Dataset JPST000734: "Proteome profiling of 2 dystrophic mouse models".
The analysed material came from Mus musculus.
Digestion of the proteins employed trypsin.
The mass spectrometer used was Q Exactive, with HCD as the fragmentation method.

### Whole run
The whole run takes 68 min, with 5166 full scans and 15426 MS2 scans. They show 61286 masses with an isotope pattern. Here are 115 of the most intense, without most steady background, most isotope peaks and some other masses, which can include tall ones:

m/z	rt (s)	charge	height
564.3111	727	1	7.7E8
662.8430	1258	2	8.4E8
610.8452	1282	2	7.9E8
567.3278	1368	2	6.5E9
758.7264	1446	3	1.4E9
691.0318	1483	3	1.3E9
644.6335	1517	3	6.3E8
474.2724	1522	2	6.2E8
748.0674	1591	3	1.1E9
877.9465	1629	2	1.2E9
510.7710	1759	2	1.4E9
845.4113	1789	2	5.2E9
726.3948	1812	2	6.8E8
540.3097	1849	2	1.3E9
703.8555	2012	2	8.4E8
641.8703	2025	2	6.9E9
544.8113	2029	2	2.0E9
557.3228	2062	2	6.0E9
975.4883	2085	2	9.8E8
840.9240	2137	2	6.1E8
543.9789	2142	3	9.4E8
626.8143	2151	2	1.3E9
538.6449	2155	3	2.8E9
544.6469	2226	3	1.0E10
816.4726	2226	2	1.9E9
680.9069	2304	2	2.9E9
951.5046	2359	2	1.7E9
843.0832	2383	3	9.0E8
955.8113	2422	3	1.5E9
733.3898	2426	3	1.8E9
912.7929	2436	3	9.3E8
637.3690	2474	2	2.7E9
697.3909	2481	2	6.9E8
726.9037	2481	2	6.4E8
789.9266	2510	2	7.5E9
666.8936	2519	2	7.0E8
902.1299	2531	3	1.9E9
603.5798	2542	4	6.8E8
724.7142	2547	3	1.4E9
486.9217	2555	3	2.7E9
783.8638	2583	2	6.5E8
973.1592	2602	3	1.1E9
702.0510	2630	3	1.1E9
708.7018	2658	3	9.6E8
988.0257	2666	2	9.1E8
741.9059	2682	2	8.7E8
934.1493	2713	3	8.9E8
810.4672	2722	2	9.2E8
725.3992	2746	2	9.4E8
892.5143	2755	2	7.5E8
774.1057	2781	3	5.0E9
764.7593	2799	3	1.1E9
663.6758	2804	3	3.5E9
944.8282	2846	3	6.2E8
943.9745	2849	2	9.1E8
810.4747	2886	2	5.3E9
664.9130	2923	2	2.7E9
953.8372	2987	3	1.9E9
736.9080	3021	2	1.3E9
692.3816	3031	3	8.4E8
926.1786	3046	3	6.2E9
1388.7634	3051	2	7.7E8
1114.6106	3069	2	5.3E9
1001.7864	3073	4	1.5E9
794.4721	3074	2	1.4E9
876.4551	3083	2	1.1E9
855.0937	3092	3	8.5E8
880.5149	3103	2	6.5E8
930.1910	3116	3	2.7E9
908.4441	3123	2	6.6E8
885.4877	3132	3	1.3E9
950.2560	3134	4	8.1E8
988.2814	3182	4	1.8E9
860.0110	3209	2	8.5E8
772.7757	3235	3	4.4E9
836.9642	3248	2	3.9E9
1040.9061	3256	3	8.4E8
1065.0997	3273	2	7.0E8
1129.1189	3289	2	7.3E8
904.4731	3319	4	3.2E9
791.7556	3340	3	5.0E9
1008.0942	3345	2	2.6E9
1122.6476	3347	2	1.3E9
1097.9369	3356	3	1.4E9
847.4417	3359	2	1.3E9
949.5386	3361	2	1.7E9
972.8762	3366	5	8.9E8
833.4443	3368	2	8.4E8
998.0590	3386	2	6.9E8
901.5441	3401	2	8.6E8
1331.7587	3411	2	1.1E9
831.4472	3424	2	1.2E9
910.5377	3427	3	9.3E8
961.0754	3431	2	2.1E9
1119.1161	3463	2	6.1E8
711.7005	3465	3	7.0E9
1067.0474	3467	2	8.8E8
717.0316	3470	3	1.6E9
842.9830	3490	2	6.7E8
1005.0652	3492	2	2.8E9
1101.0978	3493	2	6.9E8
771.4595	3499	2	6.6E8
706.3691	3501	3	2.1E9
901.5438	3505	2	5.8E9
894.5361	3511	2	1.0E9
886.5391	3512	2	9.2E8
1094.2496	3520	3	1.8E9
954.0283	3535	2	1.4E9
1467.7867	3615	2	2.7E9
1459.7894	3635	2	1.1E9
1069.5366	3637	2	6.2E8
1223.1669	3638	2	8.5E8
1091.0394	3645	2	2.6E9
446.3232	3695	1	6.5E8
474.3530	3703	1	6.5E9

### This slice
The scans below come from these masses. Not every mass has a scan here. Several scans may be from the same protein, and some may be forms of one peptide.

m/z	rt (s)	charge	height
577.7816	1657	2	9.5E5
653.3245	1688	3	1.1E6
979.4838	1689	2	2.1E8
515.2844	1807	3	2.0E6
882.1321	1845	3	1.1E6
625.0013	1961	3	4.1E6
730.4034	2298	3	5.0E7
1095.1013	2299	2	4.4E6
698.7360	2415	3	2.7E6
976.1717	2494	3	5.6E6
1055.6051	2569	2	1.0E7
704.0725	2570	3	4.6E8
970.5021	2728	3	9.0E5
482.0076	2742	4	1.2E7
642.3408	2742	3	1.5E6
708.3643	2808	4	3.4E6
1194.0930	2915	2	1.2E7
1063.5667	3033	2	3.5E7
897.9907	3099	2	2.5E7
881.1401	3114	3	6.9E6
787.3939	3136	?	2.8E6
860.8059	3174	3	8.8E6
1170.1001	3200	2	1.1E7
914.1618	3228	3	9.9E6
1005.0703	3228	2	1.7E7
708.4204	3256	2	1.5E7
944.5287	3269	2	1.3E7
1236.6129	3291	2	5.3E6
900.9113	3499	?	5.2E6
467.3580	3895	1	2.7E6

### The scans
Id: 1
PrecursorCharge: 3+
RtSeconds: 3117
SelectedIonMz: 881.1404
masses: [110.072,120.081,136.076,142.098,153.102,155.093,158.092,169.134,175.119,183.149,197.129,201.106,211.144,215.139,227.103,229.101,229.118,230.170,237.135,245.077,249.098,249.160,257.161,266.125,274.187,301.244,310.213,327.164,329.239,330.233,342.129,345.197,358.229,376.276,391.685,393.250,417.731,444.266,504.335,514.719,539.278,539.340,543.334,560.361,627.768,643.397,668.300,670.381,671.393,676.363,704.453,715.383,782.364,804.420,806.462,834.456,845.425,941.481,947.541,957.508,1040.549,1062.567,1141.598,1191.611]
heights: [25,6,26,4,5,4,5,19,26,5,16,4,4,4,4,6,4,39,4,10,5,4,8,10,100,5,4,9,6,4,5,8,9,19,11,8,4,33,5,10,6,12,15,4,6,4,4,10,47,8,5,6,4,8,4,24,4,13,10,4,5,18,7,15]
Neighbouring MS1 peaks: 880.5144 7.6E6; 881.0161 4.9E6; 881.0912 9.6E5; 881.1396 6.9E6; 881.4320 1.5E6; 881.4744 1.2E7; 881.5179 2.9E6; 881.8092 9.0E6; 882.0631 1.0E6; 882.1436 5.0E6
Assignment: (tmt)-VDVQYLDEPVLTVHQTVSDVR - 0.99
Source protein: MAM domain-containing glycosylphosphatidylinositol anchor protein 1 (Mdga1, Q0PMG2)
Interpreted peaks: y2 274.187, b4 671.393, tag ion 230.170, b2 444.266, imm(Y) 136.076, y1 175.119, imm(H) 110.072, b5 834.456, int PV-28 169.134, b7 1062.567, int PV 197.129, b8 1191.611, b3 543.334, y8 941.481, b6 947.541, int HQ 266.125, int DE 245.077, y6 676.363, y2-17 257.161, y7 804.420, y10 1141.598, b1 329.239, y1-17 158.092, a1 301.244, y9 1040.549, int DEP 342.129, a5 806.462, int VH 237.135, a4 643.397, int EP 227.103, int LD 229.118, int LT 215.139, int PVL 310.213

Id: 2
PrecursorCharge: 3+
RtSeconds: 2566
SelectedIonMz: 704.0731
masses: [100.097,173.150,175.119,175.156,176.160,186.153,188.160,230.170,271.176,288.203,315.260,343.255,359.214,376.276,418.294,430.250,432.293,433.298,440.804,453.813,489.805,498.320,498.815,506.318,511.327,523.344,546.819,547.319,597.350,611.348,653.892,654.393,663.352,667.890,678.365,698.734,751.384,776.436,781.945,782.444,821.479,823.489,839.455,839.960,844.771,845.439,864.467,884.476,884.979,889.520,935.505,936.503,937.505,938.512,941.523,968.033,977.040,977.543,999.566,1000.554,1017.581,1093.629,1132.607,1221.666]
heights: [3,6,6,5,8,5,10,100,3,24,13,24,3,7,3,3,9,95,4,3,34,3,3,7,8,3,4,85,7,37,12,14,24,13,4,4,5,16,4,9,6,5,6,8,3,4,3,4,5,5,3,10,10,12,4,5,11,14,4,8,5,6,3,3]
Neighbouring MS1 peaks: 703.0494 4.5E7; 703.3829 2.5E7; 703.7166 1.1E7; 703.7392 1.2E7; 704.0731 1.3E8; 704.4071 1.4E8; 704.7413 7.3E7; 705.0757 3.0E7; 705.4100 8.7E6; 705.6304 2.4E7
Assignment: (tmt)-LYK(tmt)DDQLLDDGK(tmt) - 0.99
Source protein: Elongin-B (Elob, P62869)
Interpreted peaks: tag ion 230.170, y2 433.298, b5^2 547.319, b6^2 611.348, b4^2 489.805, b1 343.255, y4 663.352, y5 776.436, b7^2 667.890, a1 315.260, b3^2 432.293, y7-17 1000.554, b10^2 iso1 839.960, b2 506.318, y1 376.276, b5 1093.629, b10^2 839.455, y11^2 iso1 884.979, y7 1017.581, y6 889.520, int YK(tmt)DD 751.384, b9^2 781.945, y11^2 884.476, y7-18 999.566, y8 1132.607

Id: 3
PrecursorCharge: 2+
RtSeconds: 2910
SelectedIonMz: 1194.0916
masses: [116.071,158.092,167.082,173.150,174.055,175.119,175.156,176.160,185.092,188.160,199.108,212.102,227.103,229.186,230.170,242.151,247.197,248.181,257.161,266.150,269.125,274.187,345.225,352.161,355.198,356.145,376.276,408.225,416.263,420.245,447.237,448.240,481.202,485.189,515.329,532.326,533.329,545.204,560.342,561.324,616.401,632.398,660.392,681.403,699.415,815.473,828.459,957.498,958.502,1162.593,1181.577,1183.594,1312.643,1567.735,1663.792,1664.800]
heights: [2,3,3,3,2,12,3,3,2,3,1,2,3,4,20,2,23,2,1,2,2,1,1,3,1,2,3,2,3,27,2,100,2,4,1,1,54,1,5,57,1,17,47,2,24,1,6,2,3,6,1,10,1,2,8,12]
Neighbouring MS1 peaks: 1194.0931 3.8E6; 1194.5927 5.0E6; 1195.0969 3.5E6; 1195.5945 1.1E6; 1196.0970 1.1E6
Assignment: (tmt)-W(diox)IVPGGGM(ox)EPEEEPSVAAVR - 0.70; (tmt)-W(diox)IVP(ox)GGGMEPEEEPSVAAVR - 0.20
The site of the modification is ambiguous.
Source protein: Diphosphoinositol polyphosphate phosphohydrolase 1 (Nudt3, Q9JI46)
Interpreted peaks under the best match: b1 448.240, b2 561.324, a2 533.329, b3 660.392, a1 420.245, y7 699.415, tag ion 230.170, a3 632.398, y17-64 iso1 1664.800, y1 175.119, y11 1183.594, y17-64 1663.792, y8 828.459, int EPEE 485.189, y4 416.263, int EP 227.103, int PS-18 167.082, y1-17 158.092, y9 iso1 958.502, y9 957.498, int PGGG 269.125, int EPE 356.145, y7-18 681.403, int PS 185.092, int VAA 242.151, int PGG 212.102, y2 274.187, y5 515.329, y12 1312.643, y3 345.225, int PGGGM(ox)E 545.204, y2-17 257.161, int PSVA 355.198, int EP-28 199.108

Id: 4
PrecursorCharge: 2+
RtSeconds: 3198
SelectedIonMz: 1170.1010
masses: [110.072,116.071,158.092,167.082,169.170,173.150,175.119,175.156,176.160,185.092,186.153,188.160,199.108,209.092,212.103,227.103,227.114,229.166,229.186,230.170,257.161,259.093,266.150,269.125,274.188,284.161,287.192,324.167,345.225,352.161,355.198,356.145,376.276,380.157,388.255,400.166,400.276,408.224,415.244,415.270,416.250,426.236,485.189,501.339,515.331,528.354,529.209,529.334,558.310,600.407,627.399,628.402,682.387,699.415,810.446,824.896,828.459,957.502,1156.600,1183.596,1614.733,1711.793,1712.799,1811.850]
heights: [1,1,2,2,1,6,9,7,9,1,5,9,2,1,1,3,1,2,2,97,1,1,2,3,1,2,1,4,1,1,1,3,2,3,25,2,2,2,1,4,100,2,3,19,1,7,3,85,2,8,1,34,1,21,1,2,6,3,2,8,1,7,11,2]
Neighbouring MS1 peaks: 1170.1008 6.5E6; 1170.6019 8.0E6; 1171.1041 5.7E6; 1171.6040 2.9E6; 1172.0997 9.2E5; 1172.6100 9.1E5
Assignment: (tmt)-WIVPGGGMEPEEEPSVAAVR - 0.99
Source protein: Diphosphoinositol polyphosphate phosphohydrolase 1 (Nudt3, Q9JI46)
Interpreted peaks: b1 416.250, tag ion 230.170, b2 529.334, b3 628.402, a1 388.255, y7 699.415, a2 501.339, y17 iso1 1712.799, y1 175.119, y11 1183.596, a3 600.407, y17 1711.793, y8 828.459, int EPE 356.145, int EP 227.103, int PGGG 269.125, int PGGGME 529.209, int EPEE 485.189, y9 957.502, int PSVAA 426.236, int PSV-18 266.150, int PS-18 167.082, int EP-28 199.108, y1-17 158.092, b9 1156.600, int PSV 284.161, int PGGGM 400.166, y5 515.331, int PSVA 355.198, y2 274.188, y3 345.225, int EE 259.093, y7-17 682.387, int PGG 212.103, y16 1614.733, int EP-18 209.092, y2-17 257.161, int PS 185.092, y8-18 810.446

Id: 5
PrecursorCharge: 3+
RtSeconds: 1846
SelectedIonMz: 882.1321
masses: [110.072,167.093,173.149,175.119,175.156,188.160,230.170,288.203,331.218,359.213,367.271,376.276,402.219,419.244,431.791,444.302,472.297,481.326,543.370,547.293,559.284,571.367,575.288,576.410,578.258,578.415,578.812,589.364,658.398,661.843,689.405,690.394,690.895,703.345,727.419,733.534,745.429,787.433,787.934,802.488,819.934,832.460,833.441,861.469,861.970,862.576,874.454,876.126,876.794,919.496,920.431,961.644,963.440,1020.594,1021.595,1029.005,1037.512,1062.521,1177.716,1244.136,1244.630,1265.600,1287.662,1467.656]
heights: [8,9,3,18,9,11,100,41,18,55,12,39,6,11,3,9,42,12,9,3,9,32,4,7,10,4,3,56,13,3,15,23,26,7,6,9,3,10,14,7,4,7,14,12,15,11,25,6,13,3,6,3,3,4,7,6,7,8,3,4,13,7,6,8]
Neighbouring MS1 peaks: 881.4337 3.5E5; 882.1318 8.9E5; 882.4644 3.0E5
Assignment: (tmt)-ELVSSSSSGSDSDSEVEK(tmt)K(tmt) - 0.99
Source protein: Activated RNA polymerase II transcriptional coactivator p15 (Sub1, P11031)
Interpreted peaks: tag ion 230.170, y6^2 589.364, b1 359.213, b2 472.297, y1 376.276, b3 571.367, y8^2 iso1 690.895, y8^2 690.394, a1 331.218, b4 658.398, y2^2 367.271, y4^2 481.326, y3 862.576, y2 733.534, a3 543.370, a2 444.302, b13 1467.656, b6 832.460, y16^2 1037.512, b11 1265.600, b5-18 727.419, parent-18^3 876.126, y16-17^2 1029.005, y11^2 819.934, b5 745.429, y4 961.644, y6 1177.716, y3^2 431.791, b7 919.496

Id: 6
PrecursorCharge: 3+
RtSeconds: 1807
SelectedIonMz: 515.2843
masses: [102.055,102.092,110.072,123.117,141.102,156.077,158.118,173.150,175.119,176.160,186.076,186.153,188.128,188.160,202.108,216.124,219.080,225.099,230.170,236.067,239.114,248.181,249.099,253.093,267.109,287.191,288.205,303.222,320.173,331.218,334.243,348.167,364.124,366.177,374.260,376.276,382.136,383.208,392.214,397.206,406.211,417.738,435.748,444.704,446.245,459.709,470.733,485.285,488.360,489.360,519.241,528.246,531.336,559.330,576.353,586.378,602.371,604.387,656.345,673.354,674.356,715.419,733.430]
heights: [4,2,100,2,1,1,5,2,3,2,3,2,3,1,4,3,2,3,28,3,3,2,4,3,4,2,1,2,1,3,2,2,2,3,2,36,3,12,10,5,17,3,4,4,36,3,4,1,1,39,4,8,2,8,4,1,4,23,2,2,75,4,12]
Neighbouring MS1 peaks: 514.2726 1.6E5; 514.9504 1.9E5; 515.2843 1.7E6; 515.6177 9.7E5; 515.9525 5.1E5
Assignment: (tmt)-ESIDHEK(succ)K(tmt) - 0.90
Source protein: Ribosomal protein S6 kinase alpha-3 (Rps6ka3, P18654)
Interpreted peaks: imm(H) 110.072, b4 674.356, b2 446.245, y1 376.276, tag ion 230.170, y2 604.387, b5^2 406.211, y3 733.430, b3 559.330, b5-18^2 397.206, b6^2 470.733, int HE 267.109, y4^2 435.748, imm(E) 102.055, y3-18 715.419, int HE-18 249.099, int DHE 382.136, a1 331.218, int DH 253.093, int DH-28 225.099, int HE-28 239.114, int IDH 366.177, int DHE-18 364.124, b4-18 656.345, a3 531.336, y2-18 586.378

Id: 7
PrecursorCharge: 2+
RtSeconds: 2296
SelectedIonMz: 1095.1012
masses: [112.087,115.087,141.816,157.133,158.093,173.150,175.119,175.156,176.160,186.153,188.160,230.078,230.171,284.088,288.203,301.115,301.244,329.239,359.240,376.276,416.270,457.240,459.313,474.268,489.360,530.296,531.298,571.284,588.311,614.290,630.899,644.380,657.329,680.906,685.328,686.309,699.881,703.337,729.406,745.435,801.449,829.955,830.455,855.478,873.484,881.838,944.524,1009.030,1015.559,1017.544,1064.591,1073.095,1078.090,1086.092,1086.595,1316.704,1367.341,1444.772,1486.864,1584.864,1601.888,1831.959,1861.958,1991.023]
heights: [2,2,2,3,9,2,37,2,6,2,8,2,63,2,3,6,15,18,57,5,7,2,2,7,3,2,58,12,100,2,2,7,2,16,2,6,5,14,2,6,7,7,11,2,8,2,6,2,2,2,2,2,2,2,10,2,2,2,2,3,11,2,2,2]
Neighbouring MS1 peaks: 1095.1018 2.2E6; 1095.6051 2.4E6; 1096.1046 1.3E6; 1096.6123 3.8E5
Assignment: (tmt)-VSDLTQAANK(tmt)N(deam)NDALR - 0.99
Source protein: Desmin (Des, P31001)
Interpreted peaks: y5 588.311, tag ion 230.171, b3 531.298, y3 359.240, y1 175.119, b1 329.239, a1 301.244, y6 703.337, y5-17 571.284, y13^2 iso1 830.455, b11 1601.888, parent-17^2 1086.595, y1-17 158.093, b6 873.484, b4 644.380, b2 416.270, b11^2 801.449, y4 474.268, y13^2 829.955, int NDA 301.115, b7 944.524, b5 745.435, y6-17 686.309, y2 288.203, b11-17 1584.864, parent-18^2 1086.092, b10 1486.864, y4-17 457.240, y10 1316.704, int N(deam)N 230.078, b6-18 855.478, b8 1015.559, y11 1444.772, y6-18 685.328, imm(R-17) 112.087

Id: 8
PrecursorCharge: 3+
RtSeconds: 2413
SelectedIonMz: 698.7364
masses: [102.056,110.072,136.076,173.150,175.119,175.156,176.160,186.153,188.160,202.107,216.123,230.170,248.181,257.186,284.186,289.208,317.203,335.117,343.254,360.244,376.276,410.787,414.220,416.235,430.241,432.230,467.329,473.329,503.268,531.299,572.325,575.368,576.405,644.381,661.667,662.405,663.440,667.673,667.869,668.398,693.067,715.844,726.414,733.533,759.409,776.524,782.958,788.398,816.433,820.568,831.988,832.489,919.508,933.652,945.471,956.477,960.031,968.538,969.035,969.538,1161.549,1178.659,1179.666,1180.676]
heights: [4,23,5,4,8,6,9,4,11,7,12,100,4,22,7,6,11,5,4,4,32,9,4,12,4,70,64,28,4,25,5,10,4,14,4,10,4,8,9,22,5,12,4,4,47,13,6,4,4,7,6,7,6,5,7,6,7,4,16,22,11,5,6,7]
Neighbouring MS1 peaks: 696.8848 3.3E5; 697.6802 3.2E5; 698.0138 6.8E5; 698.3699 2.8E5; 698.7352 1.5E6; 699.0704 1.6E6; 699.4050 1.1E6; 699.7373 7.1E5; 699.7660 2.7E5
Assignment: (tmt)-SDVLDGETDLSK(tmt)K(tmt) - 0.99
Source protein: Zinc finger FYVE domain-containing protein 16 (Zfyve16, Q80U44)
Interpreted peaks: tag ion 230.170, b2 432.230, y4^2 467.329, b5 759.409, y1 376.276, b3 531.299, y8^2 668.398, b4 644.381, b1 317.203, b9 1161.549, y6^2 575.368, y3^2 410.787, y11^2 iso1 832.489, b7 945.471, y3 820.568, a1 289.208, y11^2 831.988, y4 933.652, b6 816.433, y2 733.533, b2-18 414.220, imm(E) 102.056

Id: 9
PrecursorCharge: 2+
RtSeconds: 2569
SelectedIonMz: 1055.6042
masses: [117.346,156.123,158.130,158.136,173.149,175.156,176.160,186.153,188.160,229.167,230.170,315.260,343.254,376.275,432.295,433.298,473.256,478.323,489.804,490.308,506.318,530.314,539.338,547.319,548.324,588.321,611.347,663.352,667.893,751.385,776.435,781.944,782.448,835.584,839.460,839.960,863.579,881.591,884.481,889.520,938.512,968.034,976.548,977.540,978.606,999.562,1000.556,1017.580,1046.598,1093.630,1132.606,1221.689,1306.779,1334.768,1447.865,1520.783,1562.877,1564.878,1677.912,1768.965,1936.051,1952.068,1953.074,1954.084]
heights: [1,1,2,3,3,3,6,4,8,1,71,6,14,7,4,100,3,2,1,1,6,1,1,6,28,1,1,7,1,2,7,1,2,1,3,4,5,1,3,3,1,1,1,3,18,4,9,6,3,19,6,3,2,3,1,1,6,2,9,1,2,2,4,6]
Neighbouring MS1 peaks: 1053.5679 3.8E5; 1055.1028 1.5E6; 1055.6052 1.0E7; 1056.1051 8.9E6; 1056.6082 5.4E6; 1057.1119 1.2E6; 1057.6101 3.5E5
Same neutral mass as scan 2, at another charge and at about the same time. Shared peaks include scan 2's y1, y2, y4, y5, y6, y7, y8 and y11^2.
Assignment: (tmt)-LYK(tmt)DDQLLDDGK(tmt) - 0.99
Source protein: Elongin-B (Elob, P62869)
Interpreted peaks: y2 433.298, tag ion 230.170, y3 548.324, b5 1093.630, b4 978.606, b1 343.254, y7-17 1000.556, b10 1677.912, y4 663.352, y5 776.435, y1 376.275, b2 506.318, b9 1562.877, y8 1132.606, a1 315.260, y7 1017.580, b3 863.579, y7-18 999.562, b10^2 iso1 839.960, b6 1221.689, y11^2 884.481, y6 889.520, b7 1334.768, b10^2 839.460, parent-18^2 1046.598, a2 478.323, a7 1306.779, int YK(tmt)DD 751.385, b6^2 611.347, y3-18 530.314, b9^2 781.944, a3 835.584, b7^2 667.893, int K(tmt)DD 588.321, b8 1447.865

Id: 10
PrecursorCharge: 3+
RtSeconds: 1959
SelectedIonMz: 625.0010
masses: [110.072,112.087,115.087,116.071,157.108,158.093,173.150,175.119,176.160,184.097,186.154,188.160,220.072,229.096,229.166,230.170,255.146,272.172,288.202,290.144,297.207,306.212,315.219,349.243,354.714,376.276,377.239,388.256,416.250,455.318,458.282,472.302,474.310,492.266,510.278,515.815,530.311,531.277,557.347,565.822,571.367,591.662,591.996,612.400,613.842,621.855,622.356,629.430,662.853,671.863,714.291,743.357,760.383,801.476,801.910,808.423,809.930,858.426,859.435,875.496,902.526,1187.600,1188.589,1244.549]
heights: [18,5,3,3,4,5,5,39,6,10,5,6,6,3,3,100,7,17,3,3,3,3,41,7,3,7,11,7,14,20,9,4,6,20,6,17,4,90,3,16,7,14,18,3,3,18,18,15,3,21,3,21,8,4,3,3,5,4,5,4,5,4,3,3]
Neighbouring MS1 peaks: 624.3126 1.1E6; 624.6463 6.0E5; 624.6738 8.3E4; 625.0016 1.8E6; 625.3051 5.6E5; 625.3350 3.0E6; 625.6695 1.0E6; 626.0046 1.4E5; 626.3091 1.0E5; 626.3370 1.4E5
Assignment: (tmt)-WDPDK(succ)TGDK(tmt)PR - 0.90
Source protein: Succinate dehydrogenase [ubiquinone] iron-sulfur subunit, mitochondrial (Sdhb, Q9CQA3)
Interpreted peaks: tag ion 230.170, b2 531.277, y3^2 315.219, y1 175.119, y9^2 671.863, b4 743.357, int K(tmt)P 455.318, y2 272.172, y7^2 565.822, y3 629.430, b1 416.250, a1 388.256, y2-17 255.146, imm(R-17) 112.087, y6 902.526, y1-17 158.093, y5 801.476, int GDK(tmt) 530.311, y1-18 157.108, int PDK(succ)TGD 714.291, y9-18^2 662.853, y3-17 612.400

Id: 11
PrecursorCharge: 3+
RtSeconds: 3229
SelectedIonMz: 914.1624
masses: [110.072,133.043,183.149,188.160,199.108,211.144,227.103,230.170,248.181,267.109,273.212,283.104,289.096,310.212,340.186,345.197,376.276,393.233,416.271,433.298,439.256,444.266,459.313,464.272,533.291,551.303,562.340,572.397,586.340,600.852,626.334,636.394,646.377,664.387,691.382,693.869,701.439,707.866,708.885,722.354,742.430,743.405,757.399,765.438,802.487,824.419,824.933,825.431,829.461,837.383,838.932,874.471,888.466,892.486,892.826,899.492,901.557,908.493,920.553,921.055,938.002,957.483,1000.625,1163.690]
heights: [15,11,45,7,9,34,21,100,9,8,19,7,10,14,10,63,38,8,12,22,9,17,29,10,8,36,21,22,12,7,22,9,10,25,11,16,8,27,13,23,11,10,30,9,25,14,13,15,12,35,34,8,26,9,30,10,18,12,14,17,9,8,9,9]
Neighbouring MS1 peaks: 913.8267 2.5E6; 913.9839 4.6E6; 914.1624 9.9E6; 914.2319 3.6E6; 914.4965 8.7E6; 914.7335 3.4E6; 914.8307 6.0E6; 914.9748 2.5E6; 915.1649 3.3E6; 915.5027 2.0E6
Assignment: (tmt)-DVYDDGK(tmt)YVYVVTELM(ox)K(tmt) - 0.99
Source protein: Ribosomal protein S6 kinase alpha-3 (Rps6ka3, P18654)
Interpreted peaks: tag ion 230.170, b1 345.197, y1 376.276, b5 837.383, b10^2 838.932, parent-64^3 892.826, b9^2 757.399, y2-64 459.313, b8^2 707.866, b11^2 888.466, y5-64 802.487, b4 722.354, y3-64 572.397, b7^2 626.334, y6-64 901.557, b2 444.266, parent-17^3 908.493, a2 416.271, y4 765.438, b12^2 938.002, y8-64 1163.690, y3 636.394, y7-64 1000.625, y4-64 701.439

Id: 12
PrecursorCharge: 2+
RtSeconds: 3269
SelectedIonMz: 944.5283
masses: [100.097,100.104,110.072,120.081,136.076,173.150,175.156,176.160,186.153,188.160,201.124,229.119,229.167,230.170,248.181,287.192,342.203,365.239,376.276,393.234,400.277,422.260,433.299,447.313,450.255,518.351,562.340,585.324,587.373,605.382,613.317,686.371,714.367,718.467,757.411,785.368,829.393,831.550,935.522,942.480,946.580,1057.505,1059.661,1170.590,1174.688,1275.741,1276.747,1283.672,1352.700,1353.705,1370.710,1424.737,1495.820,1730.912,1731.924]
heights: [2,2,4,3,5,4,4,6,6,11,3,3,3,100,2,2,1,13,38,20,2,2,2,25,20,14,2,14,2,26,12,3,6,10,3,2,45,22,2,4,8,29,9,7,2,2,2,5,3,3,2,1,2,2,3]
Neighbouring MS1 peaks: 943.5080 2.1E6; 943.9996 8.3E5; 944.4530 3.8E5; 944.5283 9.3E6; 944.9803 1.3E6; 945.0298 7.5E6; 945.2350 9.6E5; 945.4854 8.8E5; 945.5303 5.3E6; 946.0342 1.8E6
Assignment: (tmt)-YGYTDIDLLSAAK(tmt) - 0.99
Source protein: TGF-beta-activated kinase 1 and MAP3K7-binding protein 1 (Tab1, Q8CF89)
Interpreted peaks: tag ion 230.170, b5 829.393, y1 376.276, b7 1057.505, y4 605.382, y2 447.313, y6 831.550, b1 393.234, b2 450.255, y3 518.351, a3 585.324, a1 365.239, b3 613.317, y5 718.467, y8 1059.661, y7 946.580, b8 1170.590, b4 714.367, imm(Y) 136.076, b9 1283.672, b6 942.480, b10-18 iso1 1353.705, int LS 201.124, b10-18 1352.700, int DI 229.119, a4 686.371, y12 1495.820, a2 422.260, parent-18^2 935.522, y9 1174.688, y10 iso1 1276.747, y10 1275.741, b10 1370.710, y4-18 587.373, int IDL 342.203

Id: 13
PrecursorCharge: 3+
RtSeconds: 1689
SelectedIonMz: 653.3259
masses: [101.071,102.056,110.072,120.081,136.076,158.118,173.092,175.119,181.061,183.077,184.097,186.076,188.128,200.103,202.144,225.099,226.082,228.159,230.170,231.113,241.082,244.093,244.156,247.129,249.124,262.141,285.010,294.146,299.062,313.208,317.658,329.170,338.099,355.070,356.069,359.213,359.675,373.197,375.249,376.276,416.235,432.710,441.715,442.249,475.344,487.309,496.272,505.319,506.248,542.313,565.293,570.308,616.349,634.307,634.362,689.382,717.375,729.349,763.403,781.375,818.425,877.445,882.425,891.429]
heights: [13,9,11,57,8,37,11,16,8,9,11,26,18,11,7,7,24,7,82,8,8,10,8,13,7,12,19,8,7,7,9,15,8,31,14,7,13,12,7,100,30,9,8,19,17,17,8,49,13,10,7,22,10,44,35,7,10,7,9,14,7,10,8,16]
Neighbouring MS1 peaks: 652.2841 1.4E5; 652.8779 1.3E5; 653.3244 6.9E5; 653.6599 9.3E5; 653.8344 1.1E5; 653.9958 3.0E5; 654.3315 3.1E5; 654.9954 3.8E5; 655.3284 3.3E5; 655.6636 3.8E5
Assignment: (tmt)-M(ox)EQFTAQNEEEK(tmt) - 0.99
Source protein: Synaptopodin-2 (Synpo2, Q91YE8)
Interpreted peaks: y1 376.276, tag ion 230.170, imm(F) 120.081, y2 505.319, b3 634.307, y3 634.362, b3-64 570.308, b2-64 442.249, y2-18 487.309, b4 781.375, b2 506.248, imm(Q) 101.071, y4-18^2 373.197, b4-64 717.375, y5 877.445, y3-18 616.349, y4 763.403, imm(E) 102.056, y2-18^2 244.156, b5 882.425, b5-64 818.425

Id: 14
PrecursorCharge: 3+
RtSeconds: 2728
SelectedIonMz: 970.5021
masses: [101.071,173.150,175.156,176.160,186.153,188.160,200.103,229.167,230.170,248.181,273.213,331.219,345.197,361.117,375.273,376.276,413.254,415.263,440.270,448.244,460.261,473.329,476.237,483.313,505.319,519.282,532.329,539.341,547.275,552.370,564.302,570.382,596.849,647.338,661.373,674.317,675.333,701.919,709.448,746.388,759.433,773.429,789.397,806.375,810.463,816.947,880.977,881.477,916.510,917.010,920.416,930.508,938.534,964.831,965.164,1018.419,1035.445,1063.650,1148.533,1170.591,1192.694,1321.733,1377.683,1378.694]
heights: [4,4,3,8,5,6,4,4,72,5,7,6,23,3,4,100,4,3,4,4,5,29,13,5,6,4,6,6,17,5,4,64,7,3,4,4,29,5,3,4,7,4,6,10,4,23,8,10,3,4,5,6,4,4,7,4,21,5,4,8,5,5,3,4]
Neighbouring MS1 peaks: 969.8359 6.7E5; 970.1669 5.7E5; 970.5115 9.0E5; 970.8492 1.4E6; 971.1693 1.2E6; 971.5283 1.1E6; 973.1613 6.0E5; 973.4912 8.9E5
Assignment: (tmt)-DMAQMNDLQAQIEESNK(tmt)EK(tmt) - 0.99
Source protein: Unconventional myosin-XVIIIa (Myo18a, A0A4Y5WWJ7)
Interpreted peaks: y1 376.276, tag ion 230.170, b4 675.333, b1 345.197, b7 1035.445, b3 547.275, b2 476.237, b5 806.375, parent-17^3 iso1 965.164, y6^2 596.849, y2 505.319, y5^2 532.329, y5 1063.650, y7 1321.733, y6 1192.694, b6 920.416, a2 448.244, y7^2 661.373, b8 1148.533, imm(Q) 101.071, a3 519.282, int AQ 200.103, b7-17 1018.419, parent-17^3 964.831, y9-17^2 773.429, int MND 361.117, a4 647.338

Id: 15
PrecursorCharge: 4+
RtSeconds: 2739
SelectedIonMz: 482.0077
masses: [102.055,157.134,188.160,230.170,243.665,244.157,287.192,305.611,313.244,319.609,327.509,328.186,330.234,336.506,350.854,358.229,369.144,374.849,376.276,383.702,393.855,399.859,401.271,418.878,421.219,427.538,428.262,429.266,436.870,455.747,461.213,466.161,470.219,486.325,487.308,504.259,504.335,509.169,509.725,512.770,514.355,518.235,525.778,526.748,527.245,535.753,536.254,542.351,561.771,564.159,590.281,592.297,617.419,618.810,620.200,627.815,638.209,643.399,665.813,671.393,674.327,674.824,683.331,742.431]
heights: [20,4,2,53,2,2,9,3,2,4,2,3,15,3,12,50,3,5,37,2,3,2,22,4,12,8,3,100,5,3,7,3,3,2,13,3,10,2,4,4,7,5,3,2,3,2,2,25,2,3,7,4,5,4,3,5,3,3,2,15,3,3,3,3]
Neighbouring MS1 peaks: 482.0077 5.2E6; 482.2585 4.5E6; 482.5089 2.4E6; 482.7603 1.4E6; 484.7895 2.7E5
Assignment: (tmt)-GAAIEALNDGELQK(tmt) and a calcium ion in place of two protons (+37.947 Da), position not fixed by the fragments - 0.90
Source protein: Hsc70-interacting protein (St13, Q99L47)
Interpreted peaks: b3 429.266, tag ion 230.170, b2 358.229, y1 376.276, b4 542.351, a3 401.271, imm(E) 102.055, a2 330.234, b5 671.393, y2-17 487.308, y2 504.335, b1 287.192, a4 514.355, y9^2 627.815, y3 617.419, y9-18^2 618.810, y8^2 592.297, y10-18^2 683.331, y7-17^2 527.245, y6-17^2 470.219, b6 742.431, a5 643.399, y2-18 486.325, y7-18^2 526.748, y2-17^2 244.157, y7^2 iso1 536.254, y7^2 535.753

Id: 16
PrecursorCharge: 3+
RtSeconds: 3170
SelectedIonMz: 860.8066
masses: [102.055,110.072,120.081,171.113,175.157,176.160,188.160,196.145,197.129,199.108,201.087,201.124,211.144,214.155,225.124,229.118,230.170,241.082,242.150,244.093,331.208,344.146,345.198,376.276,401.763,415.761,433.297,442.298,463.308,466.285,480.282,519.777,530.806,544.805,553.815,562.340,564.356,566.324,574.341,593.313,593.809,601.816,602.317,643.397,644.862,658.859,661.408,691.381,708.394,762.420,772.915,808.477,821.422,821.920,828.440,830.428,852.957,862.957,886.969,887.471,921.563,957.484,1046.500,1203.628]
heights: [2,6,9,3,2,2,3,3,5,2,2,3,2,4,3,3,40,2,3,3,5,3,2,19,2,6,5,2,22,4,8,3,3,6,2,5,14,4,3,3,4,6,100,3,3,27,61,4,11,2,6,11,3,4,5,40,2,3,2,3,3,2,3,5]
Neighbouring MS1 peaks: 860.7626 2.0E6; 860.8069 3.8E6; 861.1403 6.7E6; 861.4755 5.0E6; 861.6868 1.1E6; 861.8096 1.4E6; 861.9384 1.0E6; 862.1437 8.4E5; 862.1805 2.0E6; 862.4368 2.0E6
Assignment: (tmt)-K(tmt)NEEEDIVEDLFPTSK(tmt) - 0.99
Source protein: X-ray repair cross-complementing protein 5 (Xrcc5, P27641)
Interpreted peaks: b6^2 602.317, y4 661.408, tag ion 230.170, b10^2 830.428, b7^2 658.859, y2 463.308, y1 376.276, y3 564.356, y5 808.477, b8^2 708.394, imm(F) 120.081, b4^2 480.282, b3^2 415.761, b5^2 544.805, b9^2 772.915, y4^2 331.208, b6 1203.628, b10-17^2 821.920, b6-17^2 593.809, int DI-28 201.124, b6-18^2 593.313, b11^2 iso1 887.471, y4-18 643.397, int PT-28 171.113, int VED 344.146, b10-18^2 821.422, int NE 244.093, y6 921.563, int DI 229.118, int PT 199.108, b11^2 886.969, imm(E) 102.055

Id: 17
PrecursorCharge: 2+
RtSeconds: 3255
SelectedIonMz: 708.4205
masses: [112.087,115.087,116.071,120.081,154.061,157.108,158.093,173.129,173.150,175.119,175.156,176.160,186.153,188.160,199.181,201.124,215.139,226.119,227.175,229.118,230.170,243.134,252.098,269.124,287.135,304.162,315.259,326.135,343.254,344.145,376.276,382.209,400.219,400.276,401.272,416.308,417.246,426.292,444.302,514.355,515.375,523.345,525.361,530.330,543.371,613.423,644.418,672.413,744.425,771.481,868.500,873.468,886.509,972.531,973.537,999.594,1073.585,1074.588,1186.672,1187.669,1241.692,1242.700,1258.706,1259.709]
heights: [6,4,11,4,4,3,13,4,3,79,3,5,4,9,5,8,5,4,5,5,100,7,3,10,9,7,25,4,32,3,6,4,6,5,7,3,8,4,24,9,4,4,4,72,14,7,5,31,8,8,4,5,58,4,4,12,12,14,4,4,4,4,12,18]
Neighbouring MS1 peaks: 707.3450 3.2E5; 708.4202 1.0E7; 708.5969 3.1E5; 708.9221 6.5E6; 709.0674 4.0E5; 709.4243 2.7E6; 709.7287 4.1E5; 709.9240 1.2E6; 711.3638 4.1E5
Assignment: (tmt)-LTVEVDILER - 0.99
Source protein: Inter-alpha-trypsin inhibitor heavy chain H5 (Itih5, Q8BJD1)
Interpreted peaks: tag ion 230.170, y1 175.119, y4 530.330, b6 886.509, b1 343.254, b4 672.413, a1 315.259, b2 444.302, b3 543.371, y9 iso1 1074.588, y1-17 158.093, b7 999.594, y9 1073.585, y2-17 287.135, int TV 201.124, y6 744.425, b5 771.481, y3 417.246, int LE 243.134, y2 304.162, y3-17 400.219, imm(R-17) 112.087, int IL 227.175, int VE 229.118, int IL-28 199.181, y7 873.468, int LE-28 215.139, a4 644.418, y8 iso1 973.537, int TV-28 173.129, b3-18 525.361, y8 972.531, b2-18 426.292, b6-18 868.500, int EVD-18 326.135, a3 515.375, a2 416.308, int EVD 344.145, y1-18 157.108

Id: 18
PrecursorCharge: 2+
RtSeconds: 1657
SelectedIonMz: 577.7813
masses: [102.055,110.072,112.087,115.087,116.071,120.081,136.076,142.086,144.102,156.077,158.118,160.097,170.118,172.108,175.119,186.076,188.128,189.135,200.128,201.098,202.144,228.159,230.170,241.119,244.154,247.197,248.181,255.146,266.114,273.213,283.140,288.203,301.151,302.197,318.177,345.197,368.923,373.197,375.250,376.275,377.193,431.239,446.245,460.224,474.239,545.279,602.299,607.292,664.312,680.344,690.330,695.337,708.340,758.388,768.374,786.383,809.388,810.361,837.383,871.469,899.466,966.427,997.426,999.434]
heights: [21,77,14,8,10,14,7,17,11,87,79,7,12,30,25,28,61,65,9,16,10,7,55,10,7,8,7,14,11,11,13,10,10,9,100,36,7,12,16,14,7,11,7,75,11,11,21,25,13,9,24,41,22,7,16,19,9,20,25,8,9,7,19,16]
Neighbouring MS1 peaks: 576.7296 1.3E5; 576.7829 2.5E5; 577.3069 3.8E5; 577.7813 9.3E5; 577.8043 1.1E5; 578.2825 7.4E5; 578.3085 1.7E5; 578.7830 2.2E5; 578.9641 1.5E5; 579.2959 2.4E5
Assignment: (tmt)-DDFTEER(me) - 0.85; (tmt)-DDFTEE(me)R - 0.05
The site of the modification is ambiguous.
Source protein: Succinate dehydrogenase [ubiquinone] iron-sulfur subunit, mitochondrial (Sdhb, Q9CQA3)
Interpreted peaks under the best match: y2 318.177, b2 460.224, y1 189.135, tag ion 230.170, y5 695.337, b1 345.197, y1-17 172.108, b3 607.292, b5 837.383, b4-18 690.330, b4 708.340, imm(E) 102.055, y6 810.361, imm(F) 120.081, y2-17 301.151, a5 809.388, a4 680.344, b6 966.427

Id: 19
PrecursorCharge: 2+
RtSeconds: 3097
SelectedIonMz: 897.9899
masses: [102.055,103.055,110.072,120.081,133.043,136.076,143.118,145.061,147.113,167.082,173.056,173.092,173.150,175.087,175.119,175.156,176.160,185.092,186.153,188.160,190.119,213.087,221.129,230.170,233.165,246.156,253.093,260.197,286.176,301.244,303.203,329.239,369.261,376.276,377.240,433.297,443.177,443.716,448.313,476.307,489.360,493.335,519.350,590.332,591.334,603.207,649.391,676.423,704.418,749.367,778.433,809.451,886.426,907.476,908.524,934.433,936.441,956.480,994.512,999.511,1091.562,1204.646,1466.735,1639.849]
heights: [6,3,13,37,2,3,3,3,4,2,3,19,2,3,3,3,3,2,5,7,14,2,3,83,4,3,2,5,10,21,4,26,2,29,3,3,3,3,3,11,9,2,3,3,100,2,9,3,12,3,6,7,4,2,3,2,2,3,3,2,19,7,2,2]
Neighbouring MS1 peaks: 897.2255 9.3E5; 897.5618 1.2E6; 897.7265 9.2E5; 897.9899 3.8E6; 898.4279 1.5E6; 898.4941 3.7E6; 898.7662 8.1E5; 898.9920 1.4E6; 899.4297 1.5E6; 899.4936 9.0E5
Assignment: (tmt)-VFDIPSEEC(cam)IK(tmt) - 0.99
Source protein: Translation factor Guf1, mitochondrial (Guf1, Q8C3X4)
Interpreted peaks: b3 591.334, tag ion 230.170, imm(F) 120.081, y1 376.276, b1 329.239, a1 301.244, y7 1091.562, b4 704.418, b2 476.307, y2 489.360, y3 649.391, y8 1204.646, imm(E) 102.055, y4 778.433, a2 448.313, a4 676.423, int PSEE 443.177, y6 994.512, y10 1466.735, int PS-18 167.082, int PS 185.092, y5 907.476, imm(C(cam)) 133.043, int PSEEC(cam) 603.207

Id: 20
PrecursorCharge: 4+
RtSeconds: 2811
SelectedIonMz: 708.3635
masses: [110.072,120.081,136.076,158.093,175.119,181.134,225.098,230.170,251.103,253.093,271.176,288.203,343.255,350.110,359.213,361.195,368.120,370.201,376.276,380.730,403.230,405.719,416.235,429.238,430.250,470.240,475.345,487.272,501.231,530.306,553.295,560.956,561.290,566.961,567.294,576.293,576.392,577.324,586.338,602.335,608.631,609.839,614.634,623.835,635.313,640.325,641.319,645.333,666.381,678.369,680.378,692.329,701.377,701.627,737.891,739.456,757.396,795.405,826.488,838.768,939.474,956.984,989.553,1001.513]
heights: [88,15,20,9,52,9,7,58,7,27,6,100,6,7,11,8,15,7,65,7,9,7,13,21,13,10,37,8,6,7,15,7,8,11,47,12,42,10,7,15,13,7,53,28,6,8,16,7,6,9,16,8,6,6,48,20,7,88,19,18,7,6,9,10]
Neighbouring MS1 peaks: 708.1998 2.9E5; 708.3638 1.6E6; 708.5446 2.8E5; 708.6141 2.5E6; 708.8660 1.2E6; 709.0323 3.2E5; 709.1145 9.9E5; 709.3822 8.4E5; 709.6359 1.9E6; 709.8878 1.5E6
Assignment: (tmt)-GEAVRDFEIIDN(deam)HDYSYTVK(tmt) - 0.98
Source protein: Filamin-C (Flnc, Q8VHX6)
Interpreted peaks: imm(H) 110.072, b12^2 795.405, y1 376.276, tag ion 230.170, b14^3 614.634, b11^2 737.891, b8^2 567.294, y3 576.392, y2 475.345, b9^2 623.835, int N(deam)H 253.093, b6^2 429.238, y4 739.456, imm(Y) 136.076, y5 826.488, b10^2 680.378, int DN(deam)H 368.120, imm(F) 120.081, b2 416.235, b13^3 576.293, y6 989.553, b3 487.272, int YS 251.103, int N(deam)H-28 225.098, b4 586.338

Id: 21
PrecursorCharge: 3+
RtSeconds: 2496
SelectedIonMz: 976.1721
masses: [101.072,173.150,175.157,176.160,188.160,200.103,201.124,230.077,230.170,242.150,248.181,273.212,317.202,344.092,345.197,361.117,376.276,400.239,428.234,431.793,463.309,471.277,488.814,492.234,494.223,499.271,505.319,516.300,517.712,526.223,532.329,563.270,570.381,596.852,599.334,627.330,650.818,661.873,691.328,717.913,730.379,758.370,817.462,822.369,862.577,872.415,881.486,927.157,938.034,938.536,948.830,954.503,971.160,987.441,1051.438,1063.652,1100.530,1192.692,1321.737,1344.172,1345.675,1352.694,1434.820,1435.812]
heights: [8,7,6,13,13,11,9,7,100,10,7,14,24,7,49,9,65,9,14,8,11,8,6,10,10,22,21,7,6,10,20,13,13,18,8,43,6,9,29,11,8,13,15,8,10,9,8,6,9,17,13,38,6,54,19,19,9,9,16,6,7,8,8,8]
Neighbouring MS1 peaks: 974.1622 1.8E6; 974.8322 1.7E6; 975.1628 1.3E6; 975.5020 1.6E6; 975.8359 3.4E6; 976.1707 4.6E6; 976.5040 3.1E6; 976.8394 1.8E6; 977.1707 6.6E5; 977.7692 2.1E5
Assignment: (tmt)-DM(ox)AQMNDLQAQIEESNK(tmt)EK(tmt) isolated at M+1 - 0.99
Source protein: Unconventional myosin-XVIIIa (Myo18a, A0A4Y5WWJ7)
Interpreted peaks: tag ion 230.170, y1 376.276, b7-64 987.441, b1 345.197, b4-64 627.330, parent-64^3 954.503, b4 691.328, a1 317.202, b3-64 499.271, y2 505.319, y5^2 532.329, y5 1063.652, b7 1051.438, y6^2 596.852, y12^2 iso1 938.536, y7 1321.737, y10^2 817.462, b2-64 428.234, b5-64 758.370, b3 563.270, y8^2 717.913, y3 862.577, b2 492.234, y6 1192.692, int MND 361.117, b6-64 872.415, b8-64 1100.530, y12^2 938.034, imm(Q) 101.072, y8 iso1 1435.812, y3^2 431.793, y8 1434.820, y11^2 881.486, b5 822.369, y4^2 488.814

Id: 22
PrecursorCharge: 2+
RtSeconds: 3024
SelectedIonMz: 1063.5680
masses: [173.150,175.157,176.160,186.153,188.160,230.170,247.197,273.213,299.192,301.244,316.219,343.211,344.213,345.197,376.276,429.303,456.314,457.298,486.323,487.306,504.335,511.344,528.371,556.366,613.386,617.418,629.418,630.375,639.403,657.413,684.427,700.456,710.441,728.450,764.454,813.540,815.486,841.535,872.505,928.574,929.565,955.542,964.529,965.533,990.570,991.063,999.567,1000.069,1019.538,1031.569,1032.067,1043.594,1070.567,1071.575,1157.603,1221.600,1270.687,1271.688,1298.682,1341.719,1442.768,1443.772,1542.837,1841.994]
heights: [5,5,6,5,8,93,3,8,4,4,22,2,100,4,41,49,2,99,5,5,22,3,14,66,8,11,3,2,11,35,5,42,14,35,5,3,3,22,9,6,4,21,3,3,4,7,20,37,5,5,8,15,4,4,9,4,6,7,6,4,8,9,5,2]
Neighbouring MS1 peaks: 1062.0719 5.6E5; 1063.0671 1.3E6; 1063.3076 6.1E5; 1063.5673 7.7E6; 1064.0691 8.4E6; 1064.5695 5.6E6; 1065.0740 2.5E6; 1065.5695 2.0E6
Assignment: (tmt)-NLVTALSDM(ox)GDM(ox)LQK(tmt) - 0.99
Source protein: Collagen alpha-1(XV) chain (Col15a1, O35206)
Interpreted peaks: b1 344.213, b2 457.298, tag ion 230.170, b3 556.366, a2 429.303, a5 700.456, y1 376.276, b5 728.450, b4 657.413, b6 841.535, y2 504.335, a1 316.219, b8 1043.594, b5-18 710.441, a3 528.371, b4-18 639.403, y3 617.418, y6-64 872.505, parent-64^2 iso1 1032.067, b11-64 1298.682, b7 928.574, parent-64^2 1031.569, y2-17 487.306, y4 764.454, y2-18 486.323, y7-64 1019.538, y9-64 1221.600, a6 813.540, y5-64 815.486, a4 629.418

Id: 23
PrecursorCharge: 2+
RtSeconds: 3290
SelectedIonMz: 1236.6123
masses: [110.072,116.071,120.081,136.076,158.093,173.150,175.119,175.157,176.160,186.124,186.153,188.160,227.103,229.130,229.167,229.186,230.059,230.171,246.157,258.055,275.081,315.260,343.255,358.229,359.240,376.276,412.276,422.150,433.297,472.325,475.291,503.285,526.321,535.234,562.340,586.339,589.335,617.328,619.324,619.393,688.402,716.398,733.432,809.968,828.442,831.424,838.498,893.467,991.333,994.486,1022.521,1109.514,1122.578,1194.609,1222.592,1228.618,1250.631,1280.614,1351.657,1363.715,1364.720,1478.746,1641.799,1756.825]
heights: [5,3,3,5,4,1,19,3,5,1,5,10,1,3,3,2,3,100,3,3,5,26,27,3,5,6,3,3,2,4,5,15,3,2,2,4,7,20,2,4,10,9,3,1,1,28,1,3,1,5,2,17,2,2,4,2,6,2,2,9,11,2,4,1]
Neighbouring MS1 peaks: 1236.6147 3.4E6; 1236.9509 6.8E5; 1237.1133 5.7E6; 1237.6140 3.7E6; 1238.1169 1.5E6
Assignment: (tmt)-IC(cam)NVDYDIGATQC(cam)NFILAR - 0.99
Source protein: Adipocyte enhancer-binding protein 1 (Aebp1, Q640N1)
Interpreted peaks: tag ion 230.171, b5 831.424, b1 343.255, a1 315.260, b3 617.328, y1 175.119, b7 1109.514, b2 503.285, y12 iso1 1364.720, a4 688.402, b4 716.398, y12 1363.715, a3 589.335, y11 1250.631, imm(Y) 136.076, a2 475.291, b6 994.486, int C(cam)N 275.081, y3 359.240, y4 472.325, b8 1222.592, y5 619.393, y14 1641.799, y1-17 158.093, imm(F) 120.081, int C(cam)NF 422.150, y2-17 229.130, y2 246.157, y6 733.432, y7 893.467, y13 1478.746, a8 1194.609, y9 1122.578, int C(cam)NFI 535.234, y15 1756.825

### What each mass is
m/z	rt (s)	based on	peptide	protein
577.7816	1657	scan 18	(tmt)-DDFTEER(me) (site uncertain)	Sdhb
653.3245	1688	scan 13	(tmt)-M(ox)EQFTAQNEEEK(tmt)	Synpo2
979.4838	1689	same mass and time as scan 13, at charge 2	(tmt)-M(ox)EQFTAQNEEEK(tmt)	Synpo2
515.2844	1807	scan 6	(tmt)-ESIDHEK(succ)K(tmt)	Rps6ka3
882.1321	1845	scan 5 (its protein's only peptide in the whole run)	(tmt)-ELVSSSSSGSDSDSEVEK(tmt)K(tmt)	Sub1 (rests on one peptide)
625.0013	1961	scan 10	(tmt)-WDPDK(succ)TGDK(tmt)PR	Sdhb
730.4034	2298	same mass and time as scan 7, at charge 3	(tmt)-VSDLTQAANK(tmt)N(deam)NDALR	Des
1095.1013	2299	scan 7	(tmt)-VSDLTQAANK(tmt)N(deam)NDALR	Des
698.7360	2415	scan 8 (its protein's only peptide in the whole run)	(tmt)-SDVLDGETDLSK(tmt)K(tmt)	Zfyve16 (rests on one peptide)
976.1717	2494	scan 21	(tmt)-DM(ox)AQMNDLQAQIEESNK(tmt)EK(tmt) isolated at M+1	Myo18a
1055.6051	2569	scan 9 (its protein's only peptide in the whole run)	(tmt)-LYK(tmt)DDQLLDDGK(tmt)	Elob (rests on one peptide)
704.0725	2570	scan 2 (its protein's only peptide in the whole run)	(tmt)-LYK(tmt)DDQLLDDGK(tmt)	Elob (rests on one peptide)
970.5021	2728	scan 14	(tmt)-DMAQMNDLQAQIEESNK(tmt)EK(tmt)	Myo18a
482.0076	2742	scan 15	(tmt)-GAAIEALNDGELQK(tmt) and a calcium ion in place of two protons (+37.947 Da), position not fixed by the fragments	St13
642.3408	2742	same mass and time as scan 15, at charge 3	(tmt)-GAAIEALNDGELQK(tmt), carrying a calcium ion in place of two protons (+37.947 Da) at an undetermined site	St13
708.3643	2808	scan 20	(tmt)-GEAVRDFEIIDN(deam)HDYSYTVK(tmt)	Flnc
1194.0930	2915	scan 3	(tmt)-W(diox)IVPGGGM(ox)EPEEEPSVAAVR (site uncertain)	Nudt3
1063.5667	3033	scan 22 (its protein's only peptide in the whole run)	(tmt)-NLVTALSDM(ox)GDM(ox)LQK(tmt)	Col15a1 (rests on one peptide)
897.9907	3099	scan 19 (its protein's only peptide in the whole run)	(tmt)-VFDIPSEEC(cam)IK(tmt)	Guf1 (rests on one peptide)
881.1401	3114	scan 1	(tmt)-VDVQYLDEPVLTVHQTVSDVR	Mdga1
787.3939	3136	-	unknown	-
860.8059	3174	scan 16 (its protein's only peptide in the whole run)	(tmt)-K(tmt)NEEEDIVEDLFPTSK(tmt)	Xrcc5 (rests on one peptide)
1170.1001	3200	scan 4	(tmt)-WIVPGGGMEPEEEPSVAAVR	Nudt3
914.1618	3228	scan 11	(tmt)-DVYDDGK(tmt)YVYVVTELM(ox)K(tmt)	Rps6ka3
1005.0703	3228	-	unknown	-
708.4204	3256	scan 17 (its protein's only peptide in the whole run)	(tmt)-LTVEVDILER	Itih5 (rests on one peptide)
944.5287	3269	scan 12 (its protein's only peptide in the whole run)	(tmt)-YGYTDIDLLSAAK(tmt)	Tab1 (rests on one peptide)
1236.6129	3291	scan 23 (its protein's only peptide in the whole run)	(tmt)-IC(cam)NVDYDIGATQC(cam)NFILAR	Aebp1 (rests on one peptide)
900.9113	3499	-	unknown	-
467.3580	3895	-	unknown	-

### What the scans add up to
- Scans 6 and 11: 2 peptides of Ribosomal protein S6 kinase alpha-3 (Rps6ka3, P18654). These scans cover residues 217-224 and 481-497 of its 740 residues.
- Scans 10 and 18: 2 peptides of Succinate dehydrogenase [ubiquinone] iron-sulfur subunit, mitochondrial (Sdhb, Q9CQA3). These scans cover residues 49-59 and 226-232 of its 282 residues.